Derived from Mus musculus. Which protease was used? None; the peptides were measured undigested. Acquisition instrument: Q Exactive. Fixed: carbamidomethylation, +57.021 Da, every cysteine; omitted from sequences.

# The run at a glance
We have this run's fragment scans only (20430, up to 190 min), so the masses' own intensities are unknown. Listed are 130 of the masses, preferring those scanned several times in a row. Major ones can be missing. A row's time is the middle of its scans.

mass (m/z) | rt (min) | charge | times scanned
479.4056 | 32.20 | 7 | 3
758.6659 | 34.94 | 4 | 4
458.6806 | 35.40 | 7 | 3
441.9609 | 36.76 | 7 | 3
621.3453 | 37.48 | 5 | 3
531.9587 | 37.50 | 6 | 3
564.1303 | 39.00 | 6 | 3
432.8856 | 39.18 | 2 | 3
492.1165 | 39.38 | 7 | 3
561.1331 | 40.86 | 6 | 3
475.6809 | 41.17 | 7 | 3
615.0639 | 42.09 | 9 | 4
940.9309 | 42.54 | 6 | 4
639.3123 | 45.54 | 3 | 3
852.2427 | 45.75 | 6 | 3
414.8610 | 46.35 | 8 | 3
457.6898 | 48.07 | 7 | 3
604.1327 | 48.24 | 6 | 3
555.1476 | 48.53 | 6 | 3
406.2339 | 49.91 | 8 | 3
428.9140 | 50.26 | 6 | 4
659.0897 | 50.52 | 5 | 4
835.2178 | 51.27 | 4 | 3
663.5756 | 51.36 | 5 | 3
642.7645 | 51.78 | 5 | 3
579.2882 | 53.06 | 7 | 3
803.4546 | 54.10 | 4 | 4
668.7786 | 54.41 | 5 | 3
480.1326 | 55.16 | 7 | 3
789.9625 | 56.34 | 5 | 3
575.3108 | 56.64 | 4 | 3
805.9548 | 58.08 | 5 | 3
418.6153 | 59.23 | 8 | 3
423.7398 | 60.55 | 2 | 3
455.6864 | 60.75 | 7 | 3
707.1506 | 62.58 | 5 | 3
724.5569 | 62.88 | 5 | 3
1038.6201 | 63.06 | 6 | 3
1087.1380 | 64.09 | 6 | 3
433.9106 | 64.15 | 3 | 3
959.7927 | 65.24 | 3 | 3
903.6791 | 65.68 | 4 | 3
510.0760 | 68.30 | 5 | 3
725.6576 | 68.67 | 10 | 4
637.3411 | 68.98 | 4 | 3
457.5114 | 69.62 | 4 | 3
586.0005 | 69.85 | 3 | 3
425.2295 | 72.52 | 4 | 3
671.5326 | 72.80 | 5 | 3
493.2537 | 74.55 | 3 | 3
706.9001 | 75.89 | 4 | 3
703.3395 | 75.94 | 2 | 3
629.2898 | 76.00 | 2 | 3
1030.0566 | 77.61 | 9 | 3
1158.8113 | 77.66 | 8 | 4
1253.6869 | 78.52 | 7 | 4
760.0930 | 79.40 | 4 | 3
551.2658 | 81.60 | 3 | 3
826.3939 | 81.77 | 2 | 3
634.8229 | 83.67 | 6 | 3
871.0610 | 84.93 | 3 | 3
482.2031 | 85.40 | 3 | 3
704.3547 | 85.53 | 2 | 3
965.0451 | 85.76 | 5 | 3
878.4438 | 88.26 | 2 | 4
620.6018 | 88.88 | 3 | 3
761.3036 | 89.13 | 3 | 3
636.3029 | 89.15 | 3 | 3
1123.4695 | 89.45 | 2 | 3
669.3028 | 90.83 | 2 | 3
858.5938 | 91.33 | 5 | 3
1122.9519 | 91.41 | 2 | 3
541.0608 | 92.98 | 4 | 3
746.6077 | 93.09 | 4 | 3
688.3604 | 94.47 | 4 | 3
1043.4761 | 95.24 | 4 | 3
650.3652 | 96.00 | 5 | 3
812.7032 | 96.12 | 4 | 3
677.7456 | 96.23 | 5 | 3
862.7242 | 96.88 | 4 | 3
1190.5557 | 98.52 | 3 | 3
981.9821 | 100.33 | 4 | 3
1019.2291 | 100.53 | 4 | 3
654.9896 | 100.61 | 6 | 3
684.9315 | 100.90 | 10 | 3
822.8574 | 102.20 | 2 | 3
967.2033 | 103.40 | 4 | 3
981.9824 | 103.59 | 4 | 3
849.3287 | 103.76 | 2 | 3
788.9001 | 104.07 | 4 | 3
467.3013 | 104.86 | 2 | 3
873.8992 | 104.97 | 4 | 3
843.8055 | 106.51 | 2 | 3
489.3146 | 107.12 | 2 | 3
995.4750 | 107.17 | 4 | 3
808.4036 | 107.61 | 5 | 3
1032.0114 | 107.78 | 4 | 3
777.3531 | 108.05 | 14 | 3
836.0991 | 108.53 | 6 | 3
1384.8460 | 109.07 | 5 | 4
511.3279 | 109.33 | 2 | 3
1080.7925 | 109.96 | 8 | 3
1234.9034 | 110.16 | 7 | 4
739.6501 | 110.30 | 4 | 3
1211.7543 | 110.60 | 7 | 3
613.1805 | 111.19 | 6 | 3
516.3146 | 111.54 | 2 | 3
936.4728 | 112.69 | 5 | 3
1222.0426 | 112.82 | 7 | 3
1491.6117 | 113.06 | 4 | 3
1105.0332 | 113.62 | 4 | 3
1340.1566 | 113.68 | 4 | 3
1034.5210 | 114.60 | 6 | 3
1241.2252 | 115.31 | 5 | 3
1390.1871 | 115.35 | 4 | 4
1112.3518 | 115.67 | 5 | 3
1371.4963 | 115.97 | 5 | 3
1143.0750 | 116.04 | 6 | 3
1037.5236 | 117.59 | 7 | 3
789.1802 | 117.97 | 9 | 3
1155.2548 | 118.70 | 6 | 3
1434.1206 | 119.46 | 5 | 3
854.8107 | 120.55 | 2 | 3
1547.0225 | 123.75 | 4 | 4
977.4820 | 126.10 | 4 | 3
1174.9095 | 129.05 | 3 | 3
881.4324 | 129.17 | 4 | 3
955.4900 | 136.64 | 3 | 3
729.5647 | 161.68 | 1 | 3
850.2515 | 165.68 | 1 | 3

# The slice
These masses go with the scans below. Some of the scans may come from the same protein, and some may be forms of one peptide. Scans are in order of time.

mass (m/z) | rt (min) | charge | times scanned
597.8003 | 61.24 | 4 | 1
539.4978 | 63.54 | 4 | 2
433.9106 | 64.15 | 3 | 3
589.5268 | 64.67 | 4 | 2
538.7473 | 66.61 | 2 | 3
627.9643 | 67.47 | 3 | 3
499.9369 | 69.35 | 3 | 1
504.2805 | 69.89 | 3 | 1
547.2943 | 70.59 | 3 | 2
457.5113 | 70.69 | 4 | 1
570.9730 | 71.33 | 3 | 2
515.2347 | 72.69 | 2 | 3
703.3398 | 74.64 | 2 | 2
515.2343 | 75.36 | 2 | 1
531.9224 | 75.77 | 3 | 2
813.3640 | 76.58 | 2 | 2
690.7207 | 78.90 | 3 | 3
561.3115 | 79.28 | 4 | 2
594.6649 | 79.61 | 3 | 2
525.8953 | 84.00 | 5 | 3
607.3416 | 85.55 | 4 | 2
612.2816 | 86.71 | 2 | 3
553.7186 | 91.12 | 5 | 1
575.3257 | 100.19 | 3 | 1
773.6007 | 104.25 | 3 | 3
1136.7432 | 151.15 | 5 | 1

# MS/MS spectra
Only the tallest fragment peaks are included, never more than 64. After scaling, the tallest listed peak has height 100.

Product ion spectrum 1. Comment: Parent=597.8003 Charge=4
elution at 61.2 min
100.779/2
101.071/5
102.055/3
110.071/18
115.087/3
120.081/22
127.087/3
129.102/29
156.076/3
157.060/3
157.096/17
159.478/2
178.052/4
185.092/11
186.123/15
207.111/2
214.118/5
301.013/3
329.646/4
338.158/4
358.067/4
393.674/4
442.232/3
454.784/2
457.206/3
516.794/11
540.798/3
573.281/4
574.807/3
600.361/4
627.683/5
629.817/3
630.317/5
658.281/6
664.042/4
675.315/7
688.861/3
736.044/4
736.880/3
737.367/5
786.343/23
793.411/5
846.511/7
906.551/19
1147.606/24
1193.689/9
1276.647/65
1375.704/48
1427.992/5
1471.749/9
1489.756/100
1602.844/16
Peak labels:
immonium Q 101.07
immonium E 102.06
immonium F 120.08
a2 157.10
b2 185.09
internal-NV-CO 186.12
internal-NV 214.12
internal-PPFD 457.21
y9++ 516.79
y11-H2O++ 629.82
y11-NH3++ 630.32
b6 658.28
b7 786.34
y14-NH3++ 793.41
y7 846.51
y10 1147.61
y11 1276.65
y12 1375.70
y13-H2O 1471.75
y13 1489.76
y14 1602.84
Peptide candidates:
* SPPFDNQLNVEDADSTKNRKL (good)
From: Secretogranin-3 (Scg3, P47867)

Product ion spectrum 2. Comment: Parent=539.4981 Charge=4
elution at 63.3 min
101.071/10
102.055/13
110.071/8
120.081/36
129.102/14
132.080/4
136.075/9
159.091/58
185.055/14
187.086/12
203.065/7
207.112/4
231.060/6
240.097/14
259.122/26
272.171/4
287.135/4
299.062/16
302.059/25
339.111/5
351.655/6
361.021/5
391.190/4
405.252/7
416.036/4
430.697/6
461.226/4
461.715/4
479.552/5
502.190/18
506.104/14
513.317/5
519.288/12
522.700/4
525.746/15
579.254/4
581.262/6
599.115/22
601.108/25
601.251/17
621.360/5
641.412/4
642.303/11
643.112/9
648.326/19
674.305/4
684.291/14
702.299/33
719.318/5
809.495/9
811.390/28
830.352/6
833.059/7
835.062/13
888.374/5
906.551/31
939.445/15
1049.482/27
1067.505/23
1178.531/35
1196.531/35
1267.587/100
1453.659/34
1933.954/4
Peak labels:
immonium Q 101.07
immonium E 102.06
immonium Y 136.08
immonium W 159.09
a2 203.07
b2 231.06
b6++ 351.66
y3 391.19
y7-H2O++ 461.23
y7-NH3++ 461.72
b4 502.19
y4 519.29
y8-NH3++ 525.75
b5 601.25
y15+++ 642.30
y5 648.33
a6 674.31
b6-H2O 684.29
b6 702.30
y6 811.39
b7 888.37
y7 939.45
y8-H2O 1049.48
y8 1067.51
y9-H2O 1178.53
y9 1196.53
y10 1267.59
y11 1453.66
Peptide candidates:
* DDDRVTWAEQQYEKERS (firm)
From: Neuroendocrine convertase 1 (Pcsk1, P63239)

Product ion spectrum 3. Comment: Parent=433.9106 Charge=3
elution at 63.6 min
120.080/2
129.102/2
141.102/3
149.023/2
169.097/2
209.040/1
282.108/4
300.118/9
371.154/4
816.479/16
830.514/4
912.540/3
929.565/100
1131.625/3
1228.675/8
Peak labels:
immonium F 120.08
a2 141.10
b2 169.10
internal-PSD-H2O 282.11
internal-PSD 300.12
b4 371.15
y7-NH3 912.54
y7 929.57
y9 1131.63
y10 1228.68
Peptide candidates:
* APSDPRLRQFL (good)
From: Somatostatin (Sst, P60041)

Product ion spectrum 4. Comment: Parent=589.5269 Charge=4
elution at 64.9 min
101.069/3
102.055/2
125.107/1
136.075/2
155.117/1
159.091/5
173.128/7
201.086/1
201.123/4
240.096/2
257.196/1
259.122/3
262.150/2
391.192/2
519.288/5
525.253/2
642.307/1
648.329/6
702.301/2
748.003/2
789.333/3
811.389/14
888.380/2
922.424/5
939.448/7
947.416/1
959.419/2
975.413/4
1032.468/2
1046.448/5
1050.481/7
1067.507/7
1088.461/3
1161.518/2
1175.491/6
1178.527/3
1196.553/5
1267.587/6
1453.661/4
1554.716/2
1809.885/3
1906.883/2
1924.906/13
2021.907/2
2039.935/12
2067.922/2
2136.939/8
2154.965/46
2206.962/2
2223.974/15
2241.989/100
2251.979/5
Against scan 2, this peptide measures about 200.12 Da heavier. The peaks in common include scan 2's y5, y6, y7, y8, y9, y10, y11 and y15+++. Shifted by that mass: that scan's b4 to 702.30 (b6 here).
Peak labels:
immonium Q 101.07
immonium E 102.06
immonium Y 136.08
immonium W 159.09
a2 173.13
internal-AE 201.09
b2 201.12
y2 262.15
y3 391.19
y4 519.29
y8-H2O++ 525.25
y15+++ 642.31
y5 648.33
b6 702.30
y18+++ 748.00
y6 811.39
y7-NH3 922.42
y7 939.45
y8-NH3 1050.48
y8 1067.51
y9 1196.55
y10 1267.59
y11 1453.66
y12 1554.72
y14 1809.89
y15-H2O 1906.88
y15 1924.91
y16-H2O 2021.91
y16 2039.94
y17-H2O 2136.94
y17 2154.97
y18-H2O 2223.97
y18 2241.99
Peptide candidates:
* LSDDDRVTWAEQQYEKERS (firm)
From: Neuroendocrine convertase 1 (Pcsk1, P63239)

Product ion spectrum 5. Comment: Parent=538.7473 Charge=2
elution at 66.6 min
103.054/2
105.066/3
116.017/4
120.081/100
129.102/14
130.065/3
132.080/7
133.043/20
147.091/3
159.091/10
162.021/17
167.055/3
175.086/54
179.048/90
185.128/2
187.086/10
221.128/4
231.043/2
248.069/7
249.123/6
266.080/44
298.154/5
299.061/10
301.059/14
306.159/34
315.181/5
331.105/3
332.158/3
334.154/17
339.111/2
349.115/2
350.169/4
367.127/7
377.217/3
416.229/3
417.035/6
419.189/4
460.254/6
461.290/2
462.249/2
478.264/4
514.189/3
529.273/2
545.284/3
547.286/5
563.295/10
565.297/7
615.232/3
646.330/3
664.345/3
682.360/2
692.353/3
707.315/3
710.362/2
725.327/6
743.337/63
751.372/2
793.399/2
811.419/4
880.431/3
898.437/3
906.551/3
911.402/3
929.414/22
Peak labels:
immonium F 120.08
immonium C(cam) 133.04
immonium W 159.09
y1 179.05
internal-TF-CO 221.13
y2-H2O 248.07
internal-TF 249.12
y2 266.08
a2 306.16
internal-WK 315.18
internal-TFT-H2O 332.16
b2 334.15
y3-H2O 349.12
internal-TFT 350.17
y3 367.13
internal-KTF 377.22
internal-WKT 416.23
b3 462.25
internal-KTFT 478.26
y4 514.19
b4-H2O 545.28
b4 563.30
b5-H2O 692.35
b5 710.36
y6-H2O 725.33
y6 743.34
b6-H2O 793.40
b7-H2O 880.43
b7 898.44
y7-H2O 911.40
y7 929.41
Peptide candidates:
* FWKTFTSC (firm)
From: Somatostatin (Sst, P60041)

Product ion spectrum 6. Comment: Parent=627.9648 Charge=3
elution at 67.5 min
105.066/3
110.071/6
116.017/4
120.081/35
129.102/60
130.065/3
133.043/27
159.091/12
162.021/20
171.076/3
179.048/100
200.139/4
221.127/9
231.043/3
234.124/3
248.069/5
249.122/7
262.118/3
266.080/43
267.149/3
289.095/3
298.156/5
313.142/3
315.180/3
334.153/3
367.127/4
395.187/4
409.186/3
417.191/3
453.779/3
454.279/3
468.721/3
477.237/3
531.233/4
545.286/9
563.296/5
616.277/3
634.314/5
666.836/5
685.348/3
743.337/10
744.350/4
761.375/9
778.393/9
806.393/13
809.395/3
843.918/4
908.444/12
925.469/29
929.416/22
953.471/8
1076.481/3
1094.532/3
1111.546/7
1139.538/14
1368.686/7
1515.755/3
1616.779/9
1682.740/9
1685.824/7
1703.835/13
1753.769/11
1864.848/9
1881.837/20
Compared with scan 5, the neutral mass is about 805.39 Da heavier. Recurring here: scan 5's y1, y2, y3, y6 and y7. Moved by the same mass: that scan's b2 to 1139.54 (b9 here), b4 to 1368.69 (b11 here), b5 to 1515.76 (b12 here), b7 to 1703.84 (b14 here).
Peak labels:
b3-H2O++ 120.08
immonium C(cam) 133.04
immonium W 159.09
y1 179.05
b2 200.14
internal-TF-CO 221.13
internal-NF-CO 234.12
y2-H2O 248.07
internal-TF 249.12
internal-NF 262.12
y2 266.08
internal-AGC 289.10
internal-WK 315.18
internal-FW 334.15
y3 367.13
b7-NH3++ 395.19
internal-NFF 409.19
b4 417.19
b8-NH3++ 468.72
b8++ 477.24
b5 545.29
internal-FWKT 563.30
b10++ 634.31
y6 743.34
b7 806.39
b14-NH3++ 843.92
a8 925.47
y7 929.42
b8 953.47
y8 1076.48
a9 1111.55
b9 1139.54
b11 1368.69
b12 1515.76
b13 1616.78
y13 1682.74
b14-H2O 1685.82
b14 1703.84
y14 1753.77
Peptide candidates:
* KAGCKNFFWKTFTSC (firm)
From: Somatostatin (Sst, P60041)

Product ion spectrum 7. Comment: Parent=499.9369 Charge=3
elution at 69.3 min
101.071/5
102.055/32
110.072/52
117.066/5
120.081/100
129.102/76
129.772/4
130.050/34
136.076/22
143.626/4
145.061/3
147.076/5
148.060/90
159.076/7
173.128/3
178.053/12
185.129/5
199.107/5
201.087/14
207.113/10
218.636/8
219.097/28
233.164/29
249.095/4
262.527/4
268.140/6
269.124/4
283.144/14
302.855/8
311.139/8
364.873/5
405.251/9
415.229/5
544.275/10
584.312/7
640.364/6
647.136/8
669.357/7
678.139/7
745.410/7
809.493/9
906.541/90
Peak labels:
immonium Q 101.07
immonium E 102.06
immonium F 120.08
y1-H2O 130.05
immonium Y 136.08
y1 148.06
b2 159.08
internal-LA 185.13
y2-H2O 201.09
y2 219.10
internal-YF-CO 283.14
internal-YF 311.14
b4 415.23
b5 544.28
Peptide candidates:
* TGKQELAKYFLAE (good)
From: Somatostatin (Sst, P60041)

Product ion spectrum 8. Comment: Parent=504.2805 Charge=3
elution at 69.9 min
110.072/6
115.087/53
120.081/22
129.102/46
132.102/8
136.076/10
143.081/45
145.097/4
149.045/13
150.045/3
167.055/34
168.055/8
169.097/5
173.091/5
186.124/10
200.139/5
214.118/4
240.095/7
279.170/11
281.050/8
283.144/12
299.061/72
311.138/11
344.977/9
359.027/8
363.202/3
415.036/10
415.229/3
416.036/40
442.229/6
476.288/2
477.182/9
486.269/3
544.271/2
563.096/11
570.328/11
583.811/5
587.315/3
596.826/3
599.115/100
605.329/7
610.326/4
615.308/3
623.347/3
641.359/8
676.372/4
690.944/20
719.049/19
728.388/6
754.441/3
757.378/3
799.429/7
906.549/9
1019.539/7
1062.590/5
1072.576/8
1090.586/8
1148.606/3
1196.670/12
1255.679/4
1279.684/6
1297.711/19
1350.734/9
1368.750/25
Peak labels:
a2 115.09
immonium F 120.08
y1 132.10
immonium Y 136.08
b2 143.08
a3 186.12
b3 214.12
y2 279.17
internal-AKY 363.20
internal-TGKQ 415.23
y3 442.23
internal-LAKY 476.29
y4 570.33
b7-H2O 610.33
y5 641.36
y12-NH3++ 676.37
y6 754.44
b8 757.38
y10 1196.67
y11 1297.71
y12-H2O 1350.73
y12 1368.75
Peptide candidates:
* AAATGKQELAKYFL (firm)
From: Somatostatin (Sst, P60041)

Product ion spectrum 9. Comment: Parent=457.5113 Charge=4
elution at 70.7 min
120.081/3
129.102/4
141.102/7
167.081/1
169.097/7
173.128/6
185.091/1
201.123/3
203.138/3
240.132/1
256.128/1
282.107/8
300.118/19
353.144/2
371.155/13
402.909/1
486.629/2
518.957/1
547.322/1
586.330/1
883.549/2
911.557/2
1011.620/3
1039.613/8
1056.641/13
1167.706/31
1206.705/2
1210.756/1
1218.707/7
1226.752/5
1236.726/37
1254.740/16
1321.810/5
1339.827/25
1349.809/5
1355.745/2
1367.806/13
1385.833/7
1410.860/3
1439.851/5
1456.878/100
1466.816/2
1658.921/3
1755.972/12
Relative to scan 3, this peptide measures about 527.31 Da heavier. Shared peaks include scan 3's b2 and b4. Moved by the same mass: that scan's y7 to 1456.88 (y12 here), y9 to 1658.92 (y14 here), y10 to 1755.97 (y15 here).
Peak labels:
immonium F 120.08
a2 141.10
b2 169.10
y4-NH3++ 201.12
y2 203.14
b3 256.13
internal-PSD-H2O 282.11
internal-PSD 300.12
b4-H2O 353.14
b4 371.16
y12-NH3 1439.85
y12 1456.88
y14 1658.92
y15 1755.97
Peptide candidates:
* APSDPRLRQFLQKSLA (good)
From: Somatostatin (Sst, P60041)

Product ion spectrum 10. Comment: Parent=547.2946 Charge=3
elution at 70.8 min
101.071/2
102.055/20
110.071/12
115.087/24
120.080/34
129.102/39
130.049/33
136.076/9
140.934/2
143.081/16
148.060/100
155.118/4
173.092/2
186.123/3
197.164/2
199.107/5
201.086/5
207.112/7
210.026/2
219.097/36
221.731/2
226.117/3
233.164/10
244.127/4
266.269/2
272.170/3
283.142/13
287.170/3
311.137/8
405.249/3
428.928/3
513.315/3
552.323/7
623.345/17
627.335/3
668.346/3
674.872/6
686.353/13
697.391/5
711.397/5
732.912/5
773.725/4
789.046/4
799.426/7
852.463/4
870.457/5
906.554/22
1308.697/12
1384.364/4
Compared with scan 7, the neutral mass is about 142.07 Da heavier. Recurring here: that scan's y1 and y2. Shifted by that mass: scan 7's b5 to 686.35 (b7 here).
Peak labels:
immonium Q 101.07
immonium E 102.06
a2 115.09
immonium F 120.08
y1-H2O 130.05
immonium Y 136.08
b2 143.08
y1 148.06
internal-AT 173.09
internal-GK 186.12
y2-H2O 201.09
y2 219.10
b3-H2O 226.12
b3 244.13
b4-H2O 283.14
internal-TGK 287.17
internal-YF 311.14
b7-H2O 668.35
b7 686.35
b13++ 711.40
b8 799.43
b9-H2O 852.46
b9 870.46
b12 1308.70
Peptide candidates:
* AATGKQELAKYFLAE (firm)
From: Somatostatin (Sst, P60041)

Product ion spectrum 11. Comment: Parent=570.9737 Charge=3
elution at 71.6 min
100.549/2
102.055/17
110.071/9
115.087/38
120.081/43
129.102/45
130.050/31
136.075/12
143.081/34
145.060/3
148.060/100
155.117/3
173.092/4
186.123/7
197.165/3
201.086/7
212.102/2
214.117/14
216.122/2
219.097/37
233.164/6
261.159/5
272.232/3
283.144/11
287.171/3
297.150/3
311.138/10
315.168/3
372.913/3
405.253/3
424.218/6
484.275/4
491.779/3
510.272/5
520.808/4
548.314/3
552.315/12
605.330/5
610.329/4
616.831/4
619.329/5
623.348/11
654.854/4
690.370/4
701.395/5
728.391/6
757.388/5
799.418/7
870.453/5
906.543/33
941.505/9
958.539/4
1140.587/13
Against scan 10, the neutral mass is about 71.04 Da heavier. The peaks in common include that scan's b2, y1 and y2. Moved by the same mass: that scan's b3 to 315.17 (b4 here), b7 to 757.39 (b8 here), b8 to 870.45 (b9 here), b9 to 941.51 (b10 here).
Peak labels:
immonium E 102.06
a2 115.09
immonium F 120.08
y1-H2O 130.05
immonium Y 136.08
b2 143.08
y1 148.06
internal-AT 173.09
a3 186.12
y2-H2O 201.09
b3 214.12
y2 219.10
internal-FL-CO 233.16
internal-FL 261.16
internal-YF-CO 283.14
a4 287.17
internal-YF 311.14
b4 315.17
internal-AKYF 510.27
internal-KYFL 552.32
b7-H2O 610.33
b12++ 616.83
b13++ 690.37
b8 757.39
b9 870.45
b10 941.51
Peptide candidates:
* AAATGKQELAKYFLAE (firm)
From: Somatostatin (Sst, P60041)

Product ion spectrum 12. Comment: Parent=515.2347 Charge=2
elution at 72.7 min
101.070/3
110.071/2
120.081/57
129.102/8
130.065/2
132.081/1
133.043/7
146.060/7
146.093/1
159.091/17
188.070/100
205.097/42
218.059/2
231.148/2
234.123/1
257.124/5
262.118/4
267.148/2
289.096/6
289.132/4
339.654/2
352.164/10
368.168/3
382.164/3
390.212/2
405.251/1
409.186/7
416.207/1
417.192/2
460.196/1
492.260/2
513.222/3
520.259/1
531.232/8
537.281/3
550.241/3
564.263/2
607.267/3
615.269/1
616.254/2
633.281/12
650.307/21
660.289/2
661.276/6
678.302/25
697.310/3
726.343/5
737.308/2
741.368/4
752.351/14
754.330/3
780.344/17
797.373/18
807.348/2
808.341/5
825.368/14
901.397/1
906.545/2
Peak labels:
a2 101.07
immonium F 120.08
immonium C(cam) 133.04
immonium W 159.09
y1 205.10
internal-GC 218.06
internal-NF-CO 234.12
internal-NF 262.12
b3 289.10
internal-CK 289.13
b6++ 339.65
y2 352.16
internal-KNF 390.21
internal-NFF 409.19
b4 417.19
internal-GCKN 460.20
b5-H2O 513.22
b5 531.23
internal-KNFF 537.28
internal-CKNF 550.24
a6 650.31
b6-H2O 660.29
b6-NH3 661.28
b6 678.30
y5 741.37
a7 797.37
b7-NH3 808.34
b7 825.37
y6 901.40
Peptide candidates:
* AGCKNFFW (good)
From: Somatostatin (Sst, P60041)

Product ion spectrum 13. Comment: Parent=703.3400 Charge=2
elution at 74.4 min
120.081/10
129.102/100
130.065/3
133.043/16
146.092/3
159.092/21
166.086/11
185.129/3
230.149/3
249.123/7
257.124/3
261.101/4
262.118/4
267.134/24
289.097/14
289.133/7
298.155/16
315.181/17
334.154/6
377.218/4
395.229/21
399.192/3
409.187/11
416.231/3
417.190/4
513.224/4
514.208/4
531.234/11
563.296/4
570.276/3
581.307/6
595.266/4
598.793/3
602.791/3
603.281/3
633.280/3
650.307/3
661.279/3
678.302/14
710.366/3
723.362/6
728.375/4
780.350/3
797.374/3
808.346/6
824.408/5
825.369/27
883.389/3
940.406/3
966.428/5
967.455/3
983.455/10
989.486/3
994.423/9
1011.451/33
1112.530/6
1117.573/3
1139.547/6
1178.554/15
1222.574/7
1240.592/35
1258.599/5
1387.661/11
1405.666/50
Against scan 12, the neutral mass is about 376.21 Da heavier. Recurring here: that scan's b3, b4, b5, b6 and b7. Shifted by that mass: that scan's y1 to 581.31 (y4 here), y2 to 728.38 (y5 here), y5 to 1117.57 (y8 here).
Peak labels:
immonium F 120.08
immonium C(cam) 133.04
immonium W 159.09
y1 166.09
internal-KT 230.15
y2-H2O 249.12
a3 261.10
internal-NF 262.12
y2 267.13
b3 289.10
internal-CK 289.13
internal-WK 315.18
internal-FW 334.15
y3-H2O 377.22
y3 395.23
internal-NFF 409.19
internal-WKT 416.23
b4 417.19
b5-H2O 513.22
b5-NH3 514.21
b5 531.23
y4-H2O 563.30
b9++ 570.28
y4 581.31
internal-NFFW 595.27
a6 650.31
b6-NH3 661.28
b6 678.30
y5-H2O 710.37
y5 728.38
a7 797.37
b7-NH3 808.35
b7 825.37
a8 983.46
y7 989.49
b8-NH3 994.42
b8 1011.45
y8 1117.57
b9 1139.55
b10-H2O 1222.57
b10 1240.59
precursor 1405.67
Peptide candidates:
* AGCKNFFWKTF (firm)
From: Somatostatin (Sst, P60041)

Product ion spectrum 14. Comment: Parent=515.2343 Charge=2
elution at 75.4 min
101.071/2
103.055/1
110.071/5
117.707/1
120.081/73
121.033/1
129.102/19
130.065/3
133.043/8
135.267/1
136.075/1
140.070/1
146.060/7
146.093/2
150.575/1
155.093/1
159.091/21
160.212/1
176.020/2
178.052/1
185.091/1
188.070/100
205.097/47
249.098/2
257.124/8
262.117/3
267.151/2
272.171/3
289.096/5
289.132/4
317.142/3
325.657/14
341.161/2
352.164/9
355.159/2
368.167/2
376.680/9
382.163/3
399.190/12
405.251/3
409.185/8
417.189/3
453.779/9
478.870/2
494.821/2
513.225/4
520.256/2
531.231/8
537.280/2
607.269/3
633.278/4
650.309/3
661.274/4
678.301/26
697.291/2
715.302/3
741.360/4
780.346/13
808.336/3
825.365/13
Same precursor as scan 12, but 3 min later. Recurring here: that scan's b3, b4, b5, b6, b7, y1, y2 and y5.
Peak labels:
a2 101.07
immonium F 120.08
immonium C(cam) 133.04
immonium W 159.09
y1 205.10
internal-NF 262.12
b3 289.10
internal-CK 289.13
y2 352.16
internal-NFF 409.19
b4 417.19
b5-H2O 513.23
b5 531.23
internal-KNFF 537.28
a6 650.31
b6-NH3 661.27
b6 678.30
y5 741.36
b7-NH3 808.34
b7 825.37
Peptide candidates:
* AGCKNFFW (fair)
From: Somatostatin (Sst, P60041), if the peptide is right

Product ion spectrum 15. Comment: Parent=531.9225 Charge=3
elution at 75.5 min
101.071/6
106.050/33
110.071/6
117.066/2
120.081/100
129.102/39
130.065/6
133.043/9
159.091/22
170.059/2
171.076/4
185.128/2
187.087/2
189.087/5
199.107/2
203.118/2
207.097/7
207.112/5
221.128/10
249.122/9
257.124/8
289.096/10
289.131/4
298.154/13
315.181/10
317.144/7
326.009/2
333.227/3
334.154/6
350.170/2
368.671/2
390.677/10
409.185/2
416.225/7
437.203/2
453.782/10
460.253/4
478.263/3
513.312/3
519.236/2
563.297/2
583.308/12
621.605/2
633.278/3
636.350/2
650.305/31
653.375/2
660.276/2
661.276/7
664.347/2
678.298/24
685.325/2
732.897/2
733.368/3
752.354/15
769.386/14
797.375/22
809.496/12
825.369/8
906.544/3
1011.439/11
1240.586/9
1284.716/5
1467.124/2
Compared with scan 13, this peptide measures about 188.08 Da heavier. The peaks in common include scan 13's b3, b6, b7, b8 and b10. Shifted by that mass: scan 13's y3 to 583.31 (y5 here), y4 to 769.39 (y6 here).
Peak labels:
a2 101.07
y1 106.05
immonium F 120.08
immonium C(cam) 133.04
immonium W 159.09
y2-H2O 189.09
y2 207.10
internal-TF-CO 221.13
internal-TF 249.12
b3 289.10
internal-CK 289.13
internal-WK 315.18
internal-FW 334.15
internal-TFT 350.17
internal-NFF 409.19
internal-WKT 416.23
y4-H2O 437.20
internal-KTFT 478.26
internal-FWKT 563.30
y5 583.31
a6 650.31
b6-NH3 661.28
b6 678.30
b11-H2O++ 685.33
y6-NH3 752.35
y6 769.39
precursor++ 797.38
b7 825.37
b8 1011.44
b10 1240.59
Peptide candidates:
* AGCKNFFWKTFTS (firm)
From: Somatostatin (Sst, P60041)

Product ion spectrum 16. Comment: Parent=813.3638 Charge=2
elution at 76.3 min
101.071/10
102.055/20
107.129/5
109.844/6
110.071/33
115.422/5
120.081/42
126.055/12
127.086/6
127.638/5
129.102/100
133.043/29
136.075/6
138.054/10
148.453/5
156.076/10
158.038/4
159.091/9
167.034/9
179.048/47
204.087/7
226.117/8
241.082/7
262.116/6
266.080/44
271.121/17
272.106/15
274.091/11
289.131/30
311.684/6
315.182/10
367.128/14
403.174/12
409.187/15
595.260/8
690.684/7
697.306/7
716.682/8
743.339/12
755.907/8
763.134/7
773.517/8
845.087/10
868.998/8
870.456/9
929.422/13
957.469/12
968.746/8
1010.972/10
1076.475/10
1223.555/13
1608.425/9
Compared with scan 6, this peptide measures about 256.16 Da lighter. The peaks in common include that scan's y1, y2, y3, y6, y7 and y8. Moved by the same mass: scan 6's b5 to 289.13 (b2 here), b8 to 697.31 (b5 here).
Peak labels:
immonium F 120.08
a1 133.04
immonium W 159.09
y1 179.05
internal-NF 262.12
y2 266.08
b2-H2O 271.12
b2-NH3 272.11
b2 289.13
internal-WK 315.18
y3 367.13
b3 403.17
internal-NFF 409.19
b5 697.31
y6 743.34
y7 929.42
y8 1076.48
y9 1223.56
Peptide candidates:
* CKNFFWKTFTSC (firm)
From: Somatostatin (Sst, P60041)

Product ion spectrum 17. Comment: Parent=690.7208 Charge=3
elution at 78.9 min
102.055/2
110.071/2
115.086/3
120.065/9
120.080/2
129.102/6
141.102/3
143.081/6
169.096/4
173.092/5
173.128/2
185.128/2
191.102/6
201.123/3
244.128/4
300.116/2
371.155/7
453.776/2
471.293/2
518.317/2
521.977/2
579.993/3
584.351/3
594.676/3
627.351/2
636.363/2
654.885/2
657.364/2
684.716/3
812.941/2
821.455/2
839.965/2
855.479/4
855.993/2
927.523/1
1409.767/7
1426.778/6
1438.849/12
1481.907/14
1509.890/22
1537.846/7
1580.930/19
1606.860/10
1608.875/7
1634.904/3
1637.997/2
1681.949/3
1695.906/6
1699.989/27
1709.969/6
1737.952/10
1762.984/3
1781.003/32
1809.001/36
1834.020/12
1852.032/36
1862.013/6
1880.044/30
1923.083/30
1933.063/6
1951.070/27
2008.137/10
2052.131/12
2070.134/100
Compared with scan 9, this peptide measures about 243.12 Da heavier. The peaks in common include that scan's b2 and b4. Moved by the same mass: scan 9's y12 to 1699.99 (y15 here).
Peak labels:
y1-H2O 102.06
y1 120.07
immonium F 120.08
a2 141.10
b2 169.10
y2-H2O 173.09
y2 191.10
y3-H2O 244.13
internal-PSD 300.12
b4 371.16
precursor-H2O+++ 684.72
b14++ 812.94
b12 1409.77
b13 1537.85
b14-H2O 1606.86
y15-H2O 1681.95
y15 1699.99
a15 1709.97
b15 1737.95
a16 1781.00
b16 1809.00
b17-H2O 1862.01
b17 1880.04
a18 1923.08
b18-H2O 1933.06
b18 1951.07
precursor 2070.13
Peptide candidates:
* APSDPRLRQFLQKSLAAAT (firm)
From: Somatostatin (Sst, P60041)

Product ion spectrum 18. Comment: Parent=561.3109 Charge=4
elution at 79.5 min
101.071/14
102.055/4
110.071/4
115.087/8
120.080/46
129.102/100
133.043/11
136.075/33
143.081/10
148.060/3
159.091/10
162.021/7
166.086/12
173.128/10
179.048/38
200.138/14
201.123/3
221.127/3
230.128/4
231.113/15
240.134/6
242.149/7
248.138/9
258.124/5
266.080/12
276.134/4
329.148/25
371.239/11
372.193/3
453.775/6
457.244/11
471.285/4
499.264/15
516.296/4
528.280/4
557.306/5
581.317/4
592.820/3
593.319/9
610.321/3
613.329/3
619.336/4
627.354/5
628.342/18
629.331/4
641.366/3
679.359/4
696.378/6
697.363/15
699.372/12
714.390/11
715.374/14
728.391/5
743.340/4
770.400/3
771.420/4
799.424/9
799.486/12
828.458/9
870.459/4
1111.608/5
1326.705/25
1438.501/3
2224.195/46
Peak labels:
a1 101.07
immonium E 102.06
internal-AA-CO 115.09
immonium F 120.08
immonium Y 136.08
internal-AA 143.08
y1 166.09
internal-SL-CO 173.13
internal-AK 200.14
internal-SL 201.12
internal-LQ 242.15
a2 248.14
b2-H2O 258.12
b2 276.13
y2 329.15
b3-NH3 372.19
y3 457.24
b4-H2O 499.26
y4 528.28
y10++ 592.82
y11-H2O++ 619.34
b5-H2O 627.35
y11++ 628.34
y5 641.37
y13++ 699.37
b6-H2O 714.39
b6-NH3 715.37
b14-NH3++ 728.39
y6 770.40
y15++ 799.42
b7-NH3 828.46
y12 1326.71
Peptide candidates:
* QFLQKSLAAATGKQELAKYF (firm)
From: Somatostatin (Sst, P60041)

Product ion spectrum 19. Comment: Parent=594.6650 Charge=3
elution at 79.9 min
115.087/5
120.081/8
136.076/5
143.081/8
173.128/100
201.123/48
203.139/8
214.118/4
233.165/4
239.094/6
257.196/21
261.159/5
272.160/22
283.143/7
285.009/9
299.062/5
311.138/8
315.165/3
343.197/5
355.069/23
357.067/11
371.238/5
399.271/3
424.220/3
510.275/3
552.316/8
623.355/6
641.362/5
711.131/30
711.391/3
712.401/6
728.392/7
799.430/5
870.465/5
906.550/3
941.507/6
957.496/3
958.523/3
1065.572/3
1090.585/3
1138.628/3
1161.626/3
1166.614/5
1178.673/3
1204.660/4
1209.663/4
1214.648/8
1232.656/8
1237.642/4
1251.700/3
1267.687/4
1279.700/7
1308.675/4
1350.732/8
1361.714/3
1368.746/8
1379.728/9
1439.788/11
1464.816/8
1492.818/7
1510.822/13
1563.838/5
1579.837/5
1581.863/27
Peak labels:
internal-AA-CO 115.09
immonium F 120.08
immonium Y 136.08
internal-AA 143.08
a2 173.13
b2 201.12
y2 203.14
internal-AAA 214.12
internal-FL-CO 233.17
internal-FL 261.16
b3 272.16
internal-YF-CO 283.14
internal-YF 311.14
internal-AAAT 315.17
b4 343.20
internal-YFL 424.22
internal-KYFL 552.32
y5 641.36
y13-H2O++ 711.39
y6 712.40
b10 957.50
y9-NH3 1065.57
b13-H2O 1251.70
y11 1267.69
y12-H2O 1350.73
y12 1368.75
y13 1439.79
y14-H2O 1492.82
y14 1510.82
y15-H2O 1563.84
b15 1579.84
y15 1581.86
Peptide candidates:
* SLAAATGKQELAKYFLA (firm)
From: Somatostatin (Sst, P60041)

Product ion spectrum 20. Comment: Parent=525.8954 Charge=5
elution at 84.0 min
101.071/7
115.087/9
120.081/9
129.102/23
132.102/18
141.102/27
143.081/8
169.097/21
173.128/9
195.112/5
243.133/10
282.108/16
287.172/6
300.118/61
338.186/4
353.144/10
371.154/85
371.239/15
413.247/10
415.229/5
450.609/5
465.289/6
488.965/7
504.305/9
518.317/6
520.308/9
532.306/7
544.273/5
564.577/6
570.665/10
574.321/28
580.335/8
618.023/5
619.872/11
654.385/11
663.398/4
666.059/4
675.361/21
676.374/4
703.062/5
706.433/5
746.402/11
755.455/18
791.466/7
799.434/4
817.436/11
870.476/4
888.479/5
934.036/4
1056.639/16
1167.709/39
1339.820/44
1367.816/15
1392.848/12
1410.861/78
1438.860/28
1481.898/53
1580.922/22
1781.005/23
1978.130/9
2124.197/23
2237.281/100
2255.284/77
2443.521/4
Relative to scan 17, the neutral mass is about 555.30 Da heavier. Shared peaks include scan 17's b2 and b4. Moved by the same mass: that scan's y1 to 675.36 (y6 here), y2 to 746.40 (y7 here), y15 to 2255.28 (y20 here).
Peak labels:
immonium Q 101.07
immonium F 120.08
y1 132.10
a2 141.10
b2 169.10
y2-H2O 243.13
internal-PSD-H2O 282.11
internal-TGK 287.17
internal-PSD 300.12
y6++ 338.19
b4-H2O 353.14
b4 371.15
internal-TGKQ 415.23
y5 574.32
y6 675.36
y7 746.40
y8-H2O 799.43
y8 817.44
y9-H2O 870.48
y9 888.48
b21 2237.28
y20 2255.28
Peptide candidates:
* APSDPRLRQFLQKSLAAATGKQEL (good)
From: Somatostatin (Sst, P60041)

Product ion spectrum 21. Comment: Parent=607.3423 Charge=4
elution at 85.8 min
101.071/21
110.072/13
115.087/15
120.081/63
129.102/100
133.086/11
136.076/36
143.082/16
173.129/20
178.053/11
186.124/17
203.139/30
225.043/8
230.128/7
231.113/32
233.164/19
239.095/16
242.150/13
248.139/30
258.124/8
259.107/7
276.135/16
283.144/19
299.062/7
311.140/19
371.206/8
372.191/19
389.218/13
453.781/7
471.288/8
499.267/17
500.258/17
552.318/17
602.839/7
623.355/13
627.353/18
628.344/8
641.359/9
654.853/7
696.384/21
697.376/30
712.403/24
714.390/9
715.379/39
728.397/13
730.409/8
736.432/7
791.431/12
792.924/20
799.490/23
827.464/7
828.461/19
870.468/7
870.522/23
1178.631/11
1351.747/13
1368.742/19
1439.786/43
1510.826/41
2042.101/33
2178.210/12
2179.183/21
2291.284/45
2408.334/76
Relative to scan 18, this peptide measures about 184.13 Da heavier. Recurring here: scan 18's b2. Moved by the same mass, divided by the ion's charge: scan 18's y3 to 641.36 (y5 here), y4 to 712.40 (y6 here), y12 to 1510.83 (y14 here), y13++ to 791.43 (y15++ here).
Peak labels:
a1 101.07
internal-AA-CO 115.09
immonium F 120.08
immonium Y 136.08
internal-AA 143.08
internal-GK 186.12
y2 203.14
internal-LQ 242.15
a2 248.14
b2-H2O 258.12
b2-NH3 259.11
b2 276.14
internal-YF-CO 283.14
internal-YF 311.14
b3-H2O 371.21
b3-NH3 372.19
b3 389.22
b4-H2O 499.27
internal-KYFL 552.32
precursor-H2O++++ 602.84
b5-H2O 627.35
b5-NH3 628.34
y5 641.36
y6 712.40
b6-H2O 714.39
b6-NH3 715.38
b14-NH3++ 728.40
y15++ 791.43
b15-NH3++ 792.92
b7-NH3 828.46
y12 1368.74
y13 1439.79
y14 1510.83
Peptide candidates:
* QFLQKSLAAATGKQELAKYFLA (good)
From: Somatostatin (Sst, P60041)

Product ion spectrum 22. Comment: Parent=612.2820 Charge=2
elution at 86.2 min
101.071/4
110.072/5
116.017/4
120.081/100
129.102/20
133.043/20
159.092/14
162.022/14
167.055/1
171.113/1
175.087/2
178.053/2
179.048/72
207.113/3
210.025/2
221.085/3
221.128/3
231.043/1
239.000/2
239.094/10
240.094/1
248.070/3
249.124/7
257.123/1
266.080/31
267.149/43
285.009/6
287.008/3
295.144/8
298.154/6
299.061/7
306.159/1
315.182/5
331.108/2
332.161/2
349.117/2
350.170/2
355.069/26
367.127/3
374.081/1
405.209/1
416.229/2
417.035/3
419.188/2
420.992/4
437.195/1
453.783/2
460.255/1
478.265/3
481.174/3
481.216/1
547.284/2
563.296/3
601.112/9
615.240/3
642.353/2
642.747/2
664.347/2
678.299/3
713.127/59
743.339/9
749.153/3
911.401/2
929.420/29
Compared with scan 5, the neutral mass is about 147.07 Da heavier. Shared peaks include that scan's y1, y2, y3, y6 and y7.
Peak labels:
immonium F 120.08
immonium C(cam) 133.04
immonium W 159.09
y1 179.05
internal-TF-CO 221.13
y2-H2O 248.07
internal-TF 249.12
y2 266.08
a2 267.15
b2 295.14
internal-WK 315.18
internal-TFT-H2O 332.16
y3-H2O 349.12
internal-TFT 350.17
y3 367.13
internal-WKT 416.23
internal-KTFT 478.27
internal-FWKT 563.30
y5 615.24
y6 743.34
y7-H2O 911.40
y7 929.42
Peptide candidates:
* FFWKTFTSC (good)
From: Somatostatin (Sst, P60041)

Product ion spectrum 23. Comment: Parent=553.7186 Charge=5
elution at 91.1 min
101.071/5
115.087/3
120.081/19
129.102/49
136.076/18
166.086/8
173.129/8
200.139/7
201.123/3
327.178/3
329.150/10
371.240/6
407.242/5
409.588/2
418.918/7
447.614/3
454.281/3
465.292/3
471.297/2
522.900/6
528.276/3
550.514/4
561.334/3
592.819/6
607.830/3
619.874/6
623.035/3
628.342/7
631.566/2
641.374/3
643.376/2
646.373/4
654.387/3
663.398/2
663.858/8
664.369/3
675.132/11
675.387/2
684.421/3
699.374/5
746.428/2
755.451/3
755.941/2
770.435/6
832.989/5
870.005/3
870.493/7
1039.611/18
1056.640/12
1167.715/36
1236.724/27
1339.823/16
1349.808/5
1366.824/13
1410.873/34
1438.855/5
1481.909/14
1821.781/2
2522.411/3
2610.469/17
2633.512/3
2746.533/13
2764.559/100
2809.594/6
Against scan 18, the neutral mass is about 522.34 Da heavier. Recurring here: that scan's y1, y2, y4, y5, y10++, y11++ and y13++.
Peak labels:
immonium Q 101.07
immonium F 120.08
immonium Y 136.08
y1 166.09
y2 329.15
b10+++ 418.92
y4 528.28
b15+++ 561.33
y10++ 592.82
b17+++ 623.04
y11++ 628.34
y5 641.37
y12++ 663.86
b11++ 684.42
y13++ 699.37
b20+++ 746.43
b13++ 755.45
b15-NH3++ 832.99
b16++ 870.01
b8 1039.61
b9 1167.72
b10-H2O 1236.72
b11-H2O 1349.81
a12 1410.87
b12 1438.86
precursor 2764.56
Peptide candidates:
* PRLRQFLQKSLAAATGKQELAKYF (firm)
From: Somatostatin (Sst, P60041)

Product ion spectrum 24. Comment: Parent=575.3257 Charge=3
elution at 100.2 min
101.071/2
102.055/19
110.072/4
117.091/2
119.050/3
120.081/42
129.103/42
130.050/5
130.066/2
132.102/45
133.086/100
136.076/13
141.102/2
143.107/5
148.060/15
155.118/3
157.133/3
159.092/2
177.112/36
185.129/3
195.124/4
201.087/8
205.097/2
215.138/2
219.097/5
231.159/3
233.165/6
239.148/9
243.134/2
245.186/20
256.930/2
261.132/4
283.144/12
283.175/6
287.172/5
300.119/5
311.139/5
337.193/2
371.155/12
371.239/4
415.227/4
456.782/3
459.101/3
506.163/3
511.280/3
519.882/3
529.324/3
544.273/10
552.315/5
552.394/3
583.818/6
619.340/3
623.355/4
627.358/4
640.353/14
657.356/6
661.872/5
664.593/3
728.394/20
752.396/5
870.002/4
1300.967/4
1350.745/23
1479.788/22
Peak labels:
immonium Q 101.07
immonium E 102.06
immonium F 120.08
y1 132.10
immonium Y 136.08
y2 245.19
b3 287.17
b4 415.23
b5 544.27
internal-KYFL 552.32
b10++ 583.82
b11++ 640.35
b6 657.36
b7 728.39
b12 1350.75
b13 1479.79
Peptide candidates:
* TGKQELAKYFLAELL (firm)
From: Somatostatin (Sst, P60041)

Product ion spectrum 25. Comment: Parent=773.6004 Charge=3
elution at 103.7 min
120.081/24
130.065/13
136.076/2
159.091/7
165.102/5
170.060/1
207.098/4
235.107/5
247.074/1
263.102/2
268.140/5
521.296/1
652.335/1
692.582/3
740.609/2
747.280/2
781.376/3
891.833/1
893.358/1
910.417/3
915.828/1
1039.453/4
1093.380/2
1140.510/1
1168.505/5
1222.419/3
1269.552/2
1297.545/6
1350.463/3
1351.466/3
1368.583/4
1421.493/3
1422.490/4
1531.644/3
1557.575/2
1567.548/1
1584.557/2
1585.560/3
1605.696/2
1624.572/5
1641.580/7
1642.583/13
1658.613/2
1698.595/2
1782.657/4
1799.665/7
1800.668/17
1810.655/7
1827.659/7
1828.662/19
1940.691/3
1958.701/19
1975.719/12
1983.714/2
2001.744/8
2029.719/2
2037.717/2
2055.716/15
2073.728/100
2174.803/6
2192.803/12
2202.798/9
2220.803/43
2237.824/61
Peak labels: none
Peptide candidates: unidentified

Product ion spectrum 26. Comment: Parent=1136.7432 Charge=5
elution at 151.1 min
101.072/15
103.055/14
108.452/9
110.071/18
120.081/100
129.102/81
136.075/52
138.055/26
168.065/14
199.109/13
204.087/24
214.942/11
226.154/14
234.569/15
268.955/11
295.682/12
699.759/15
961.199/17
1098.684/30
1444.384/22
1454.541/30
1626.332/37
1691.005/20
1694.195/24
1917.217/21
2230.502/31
Peak labels: none
Peptide candidates: no confident match

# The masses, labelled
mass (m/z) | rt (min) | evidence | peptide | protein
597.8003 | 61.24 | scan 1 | SPPFDNQLNVEDADSTKNRKL | Scg3
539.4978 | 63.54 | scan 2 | DDDRVTWAEQQYEKERS | Pcsk1
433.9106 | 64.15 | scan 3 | APSDPRLRQFL | Sst
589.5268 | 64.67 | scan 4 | LSDDDRVTWAEQQYEKERS | Pcsk1
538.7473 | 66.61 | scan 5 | FWKTFTSC | Sst
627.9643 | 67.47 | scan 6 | KAGCKNFFWKTFTSC | Sst
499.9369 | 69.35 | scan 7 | TGKQELAKYFLAE | Sst
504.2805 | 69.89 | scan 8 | AAATGKQELAKYFL | Sst
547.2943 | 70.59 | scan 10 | AATGKQELAKYFLAE | Sst
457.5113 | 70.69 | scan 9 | APSDPRLRQFLQKSLA | Sst
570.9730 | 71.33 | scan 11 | AAATGKQELAKYFLAE | Sst
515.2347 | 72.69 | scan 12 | AGCKNFFW | Sst
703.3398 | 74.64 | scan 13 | AGCKNFFWKTF | Sst
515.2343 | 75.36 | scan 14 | AGCKNFFW (uncertain) | Sst, if the peptide is right
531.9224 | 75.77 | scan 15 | AGCKNFFWKTFTS | Sst
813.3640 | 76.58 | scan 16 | CKNFFWKTFTSC | Sst
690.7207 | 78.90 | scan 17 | APSDPRLRQFLQKSLAAAT | Sst
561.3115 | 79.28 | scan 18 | QFLQKSLAAATGKQELAKYF | Sst
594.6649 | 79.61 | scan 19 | SLAAATGKQELAKYFLA | Sst
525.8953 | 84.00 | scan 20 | APSDPRLRQFLQKSLAAATGKQEL | Sst
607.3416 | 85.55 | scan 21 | QFLQKSLAAATGKQELAKYFLA | Sst
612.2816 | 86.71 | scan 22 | FFWKTFTSC | Sst
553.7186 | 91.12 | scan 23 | PRLRQFLQKSLAAATGKQELAKYF | Sst
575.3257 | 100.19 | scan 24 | TGKQELAKYFLAELL | Sst
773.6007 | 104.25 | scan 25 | unassigned | -
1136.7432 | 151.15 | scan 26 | unassigned | -

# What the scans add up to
- Scans 2 and 4: 2 peptides of Neuroendocrine convertase 1 (Pcsk1, P63239). These scans cover residues 90-108 of its 753 residues.
- Scans 3, 5, 6, 7, 8, 9, 10, 11, 12, 13, 15, 16, 17, 18, 19, 20, 21, 22, 23 and 24: 20 peptides of Somatostatin (Sst, P60041). These scans cover residues 25-57 and 102-116 of its 116 residues. Scan 14 may belong here too.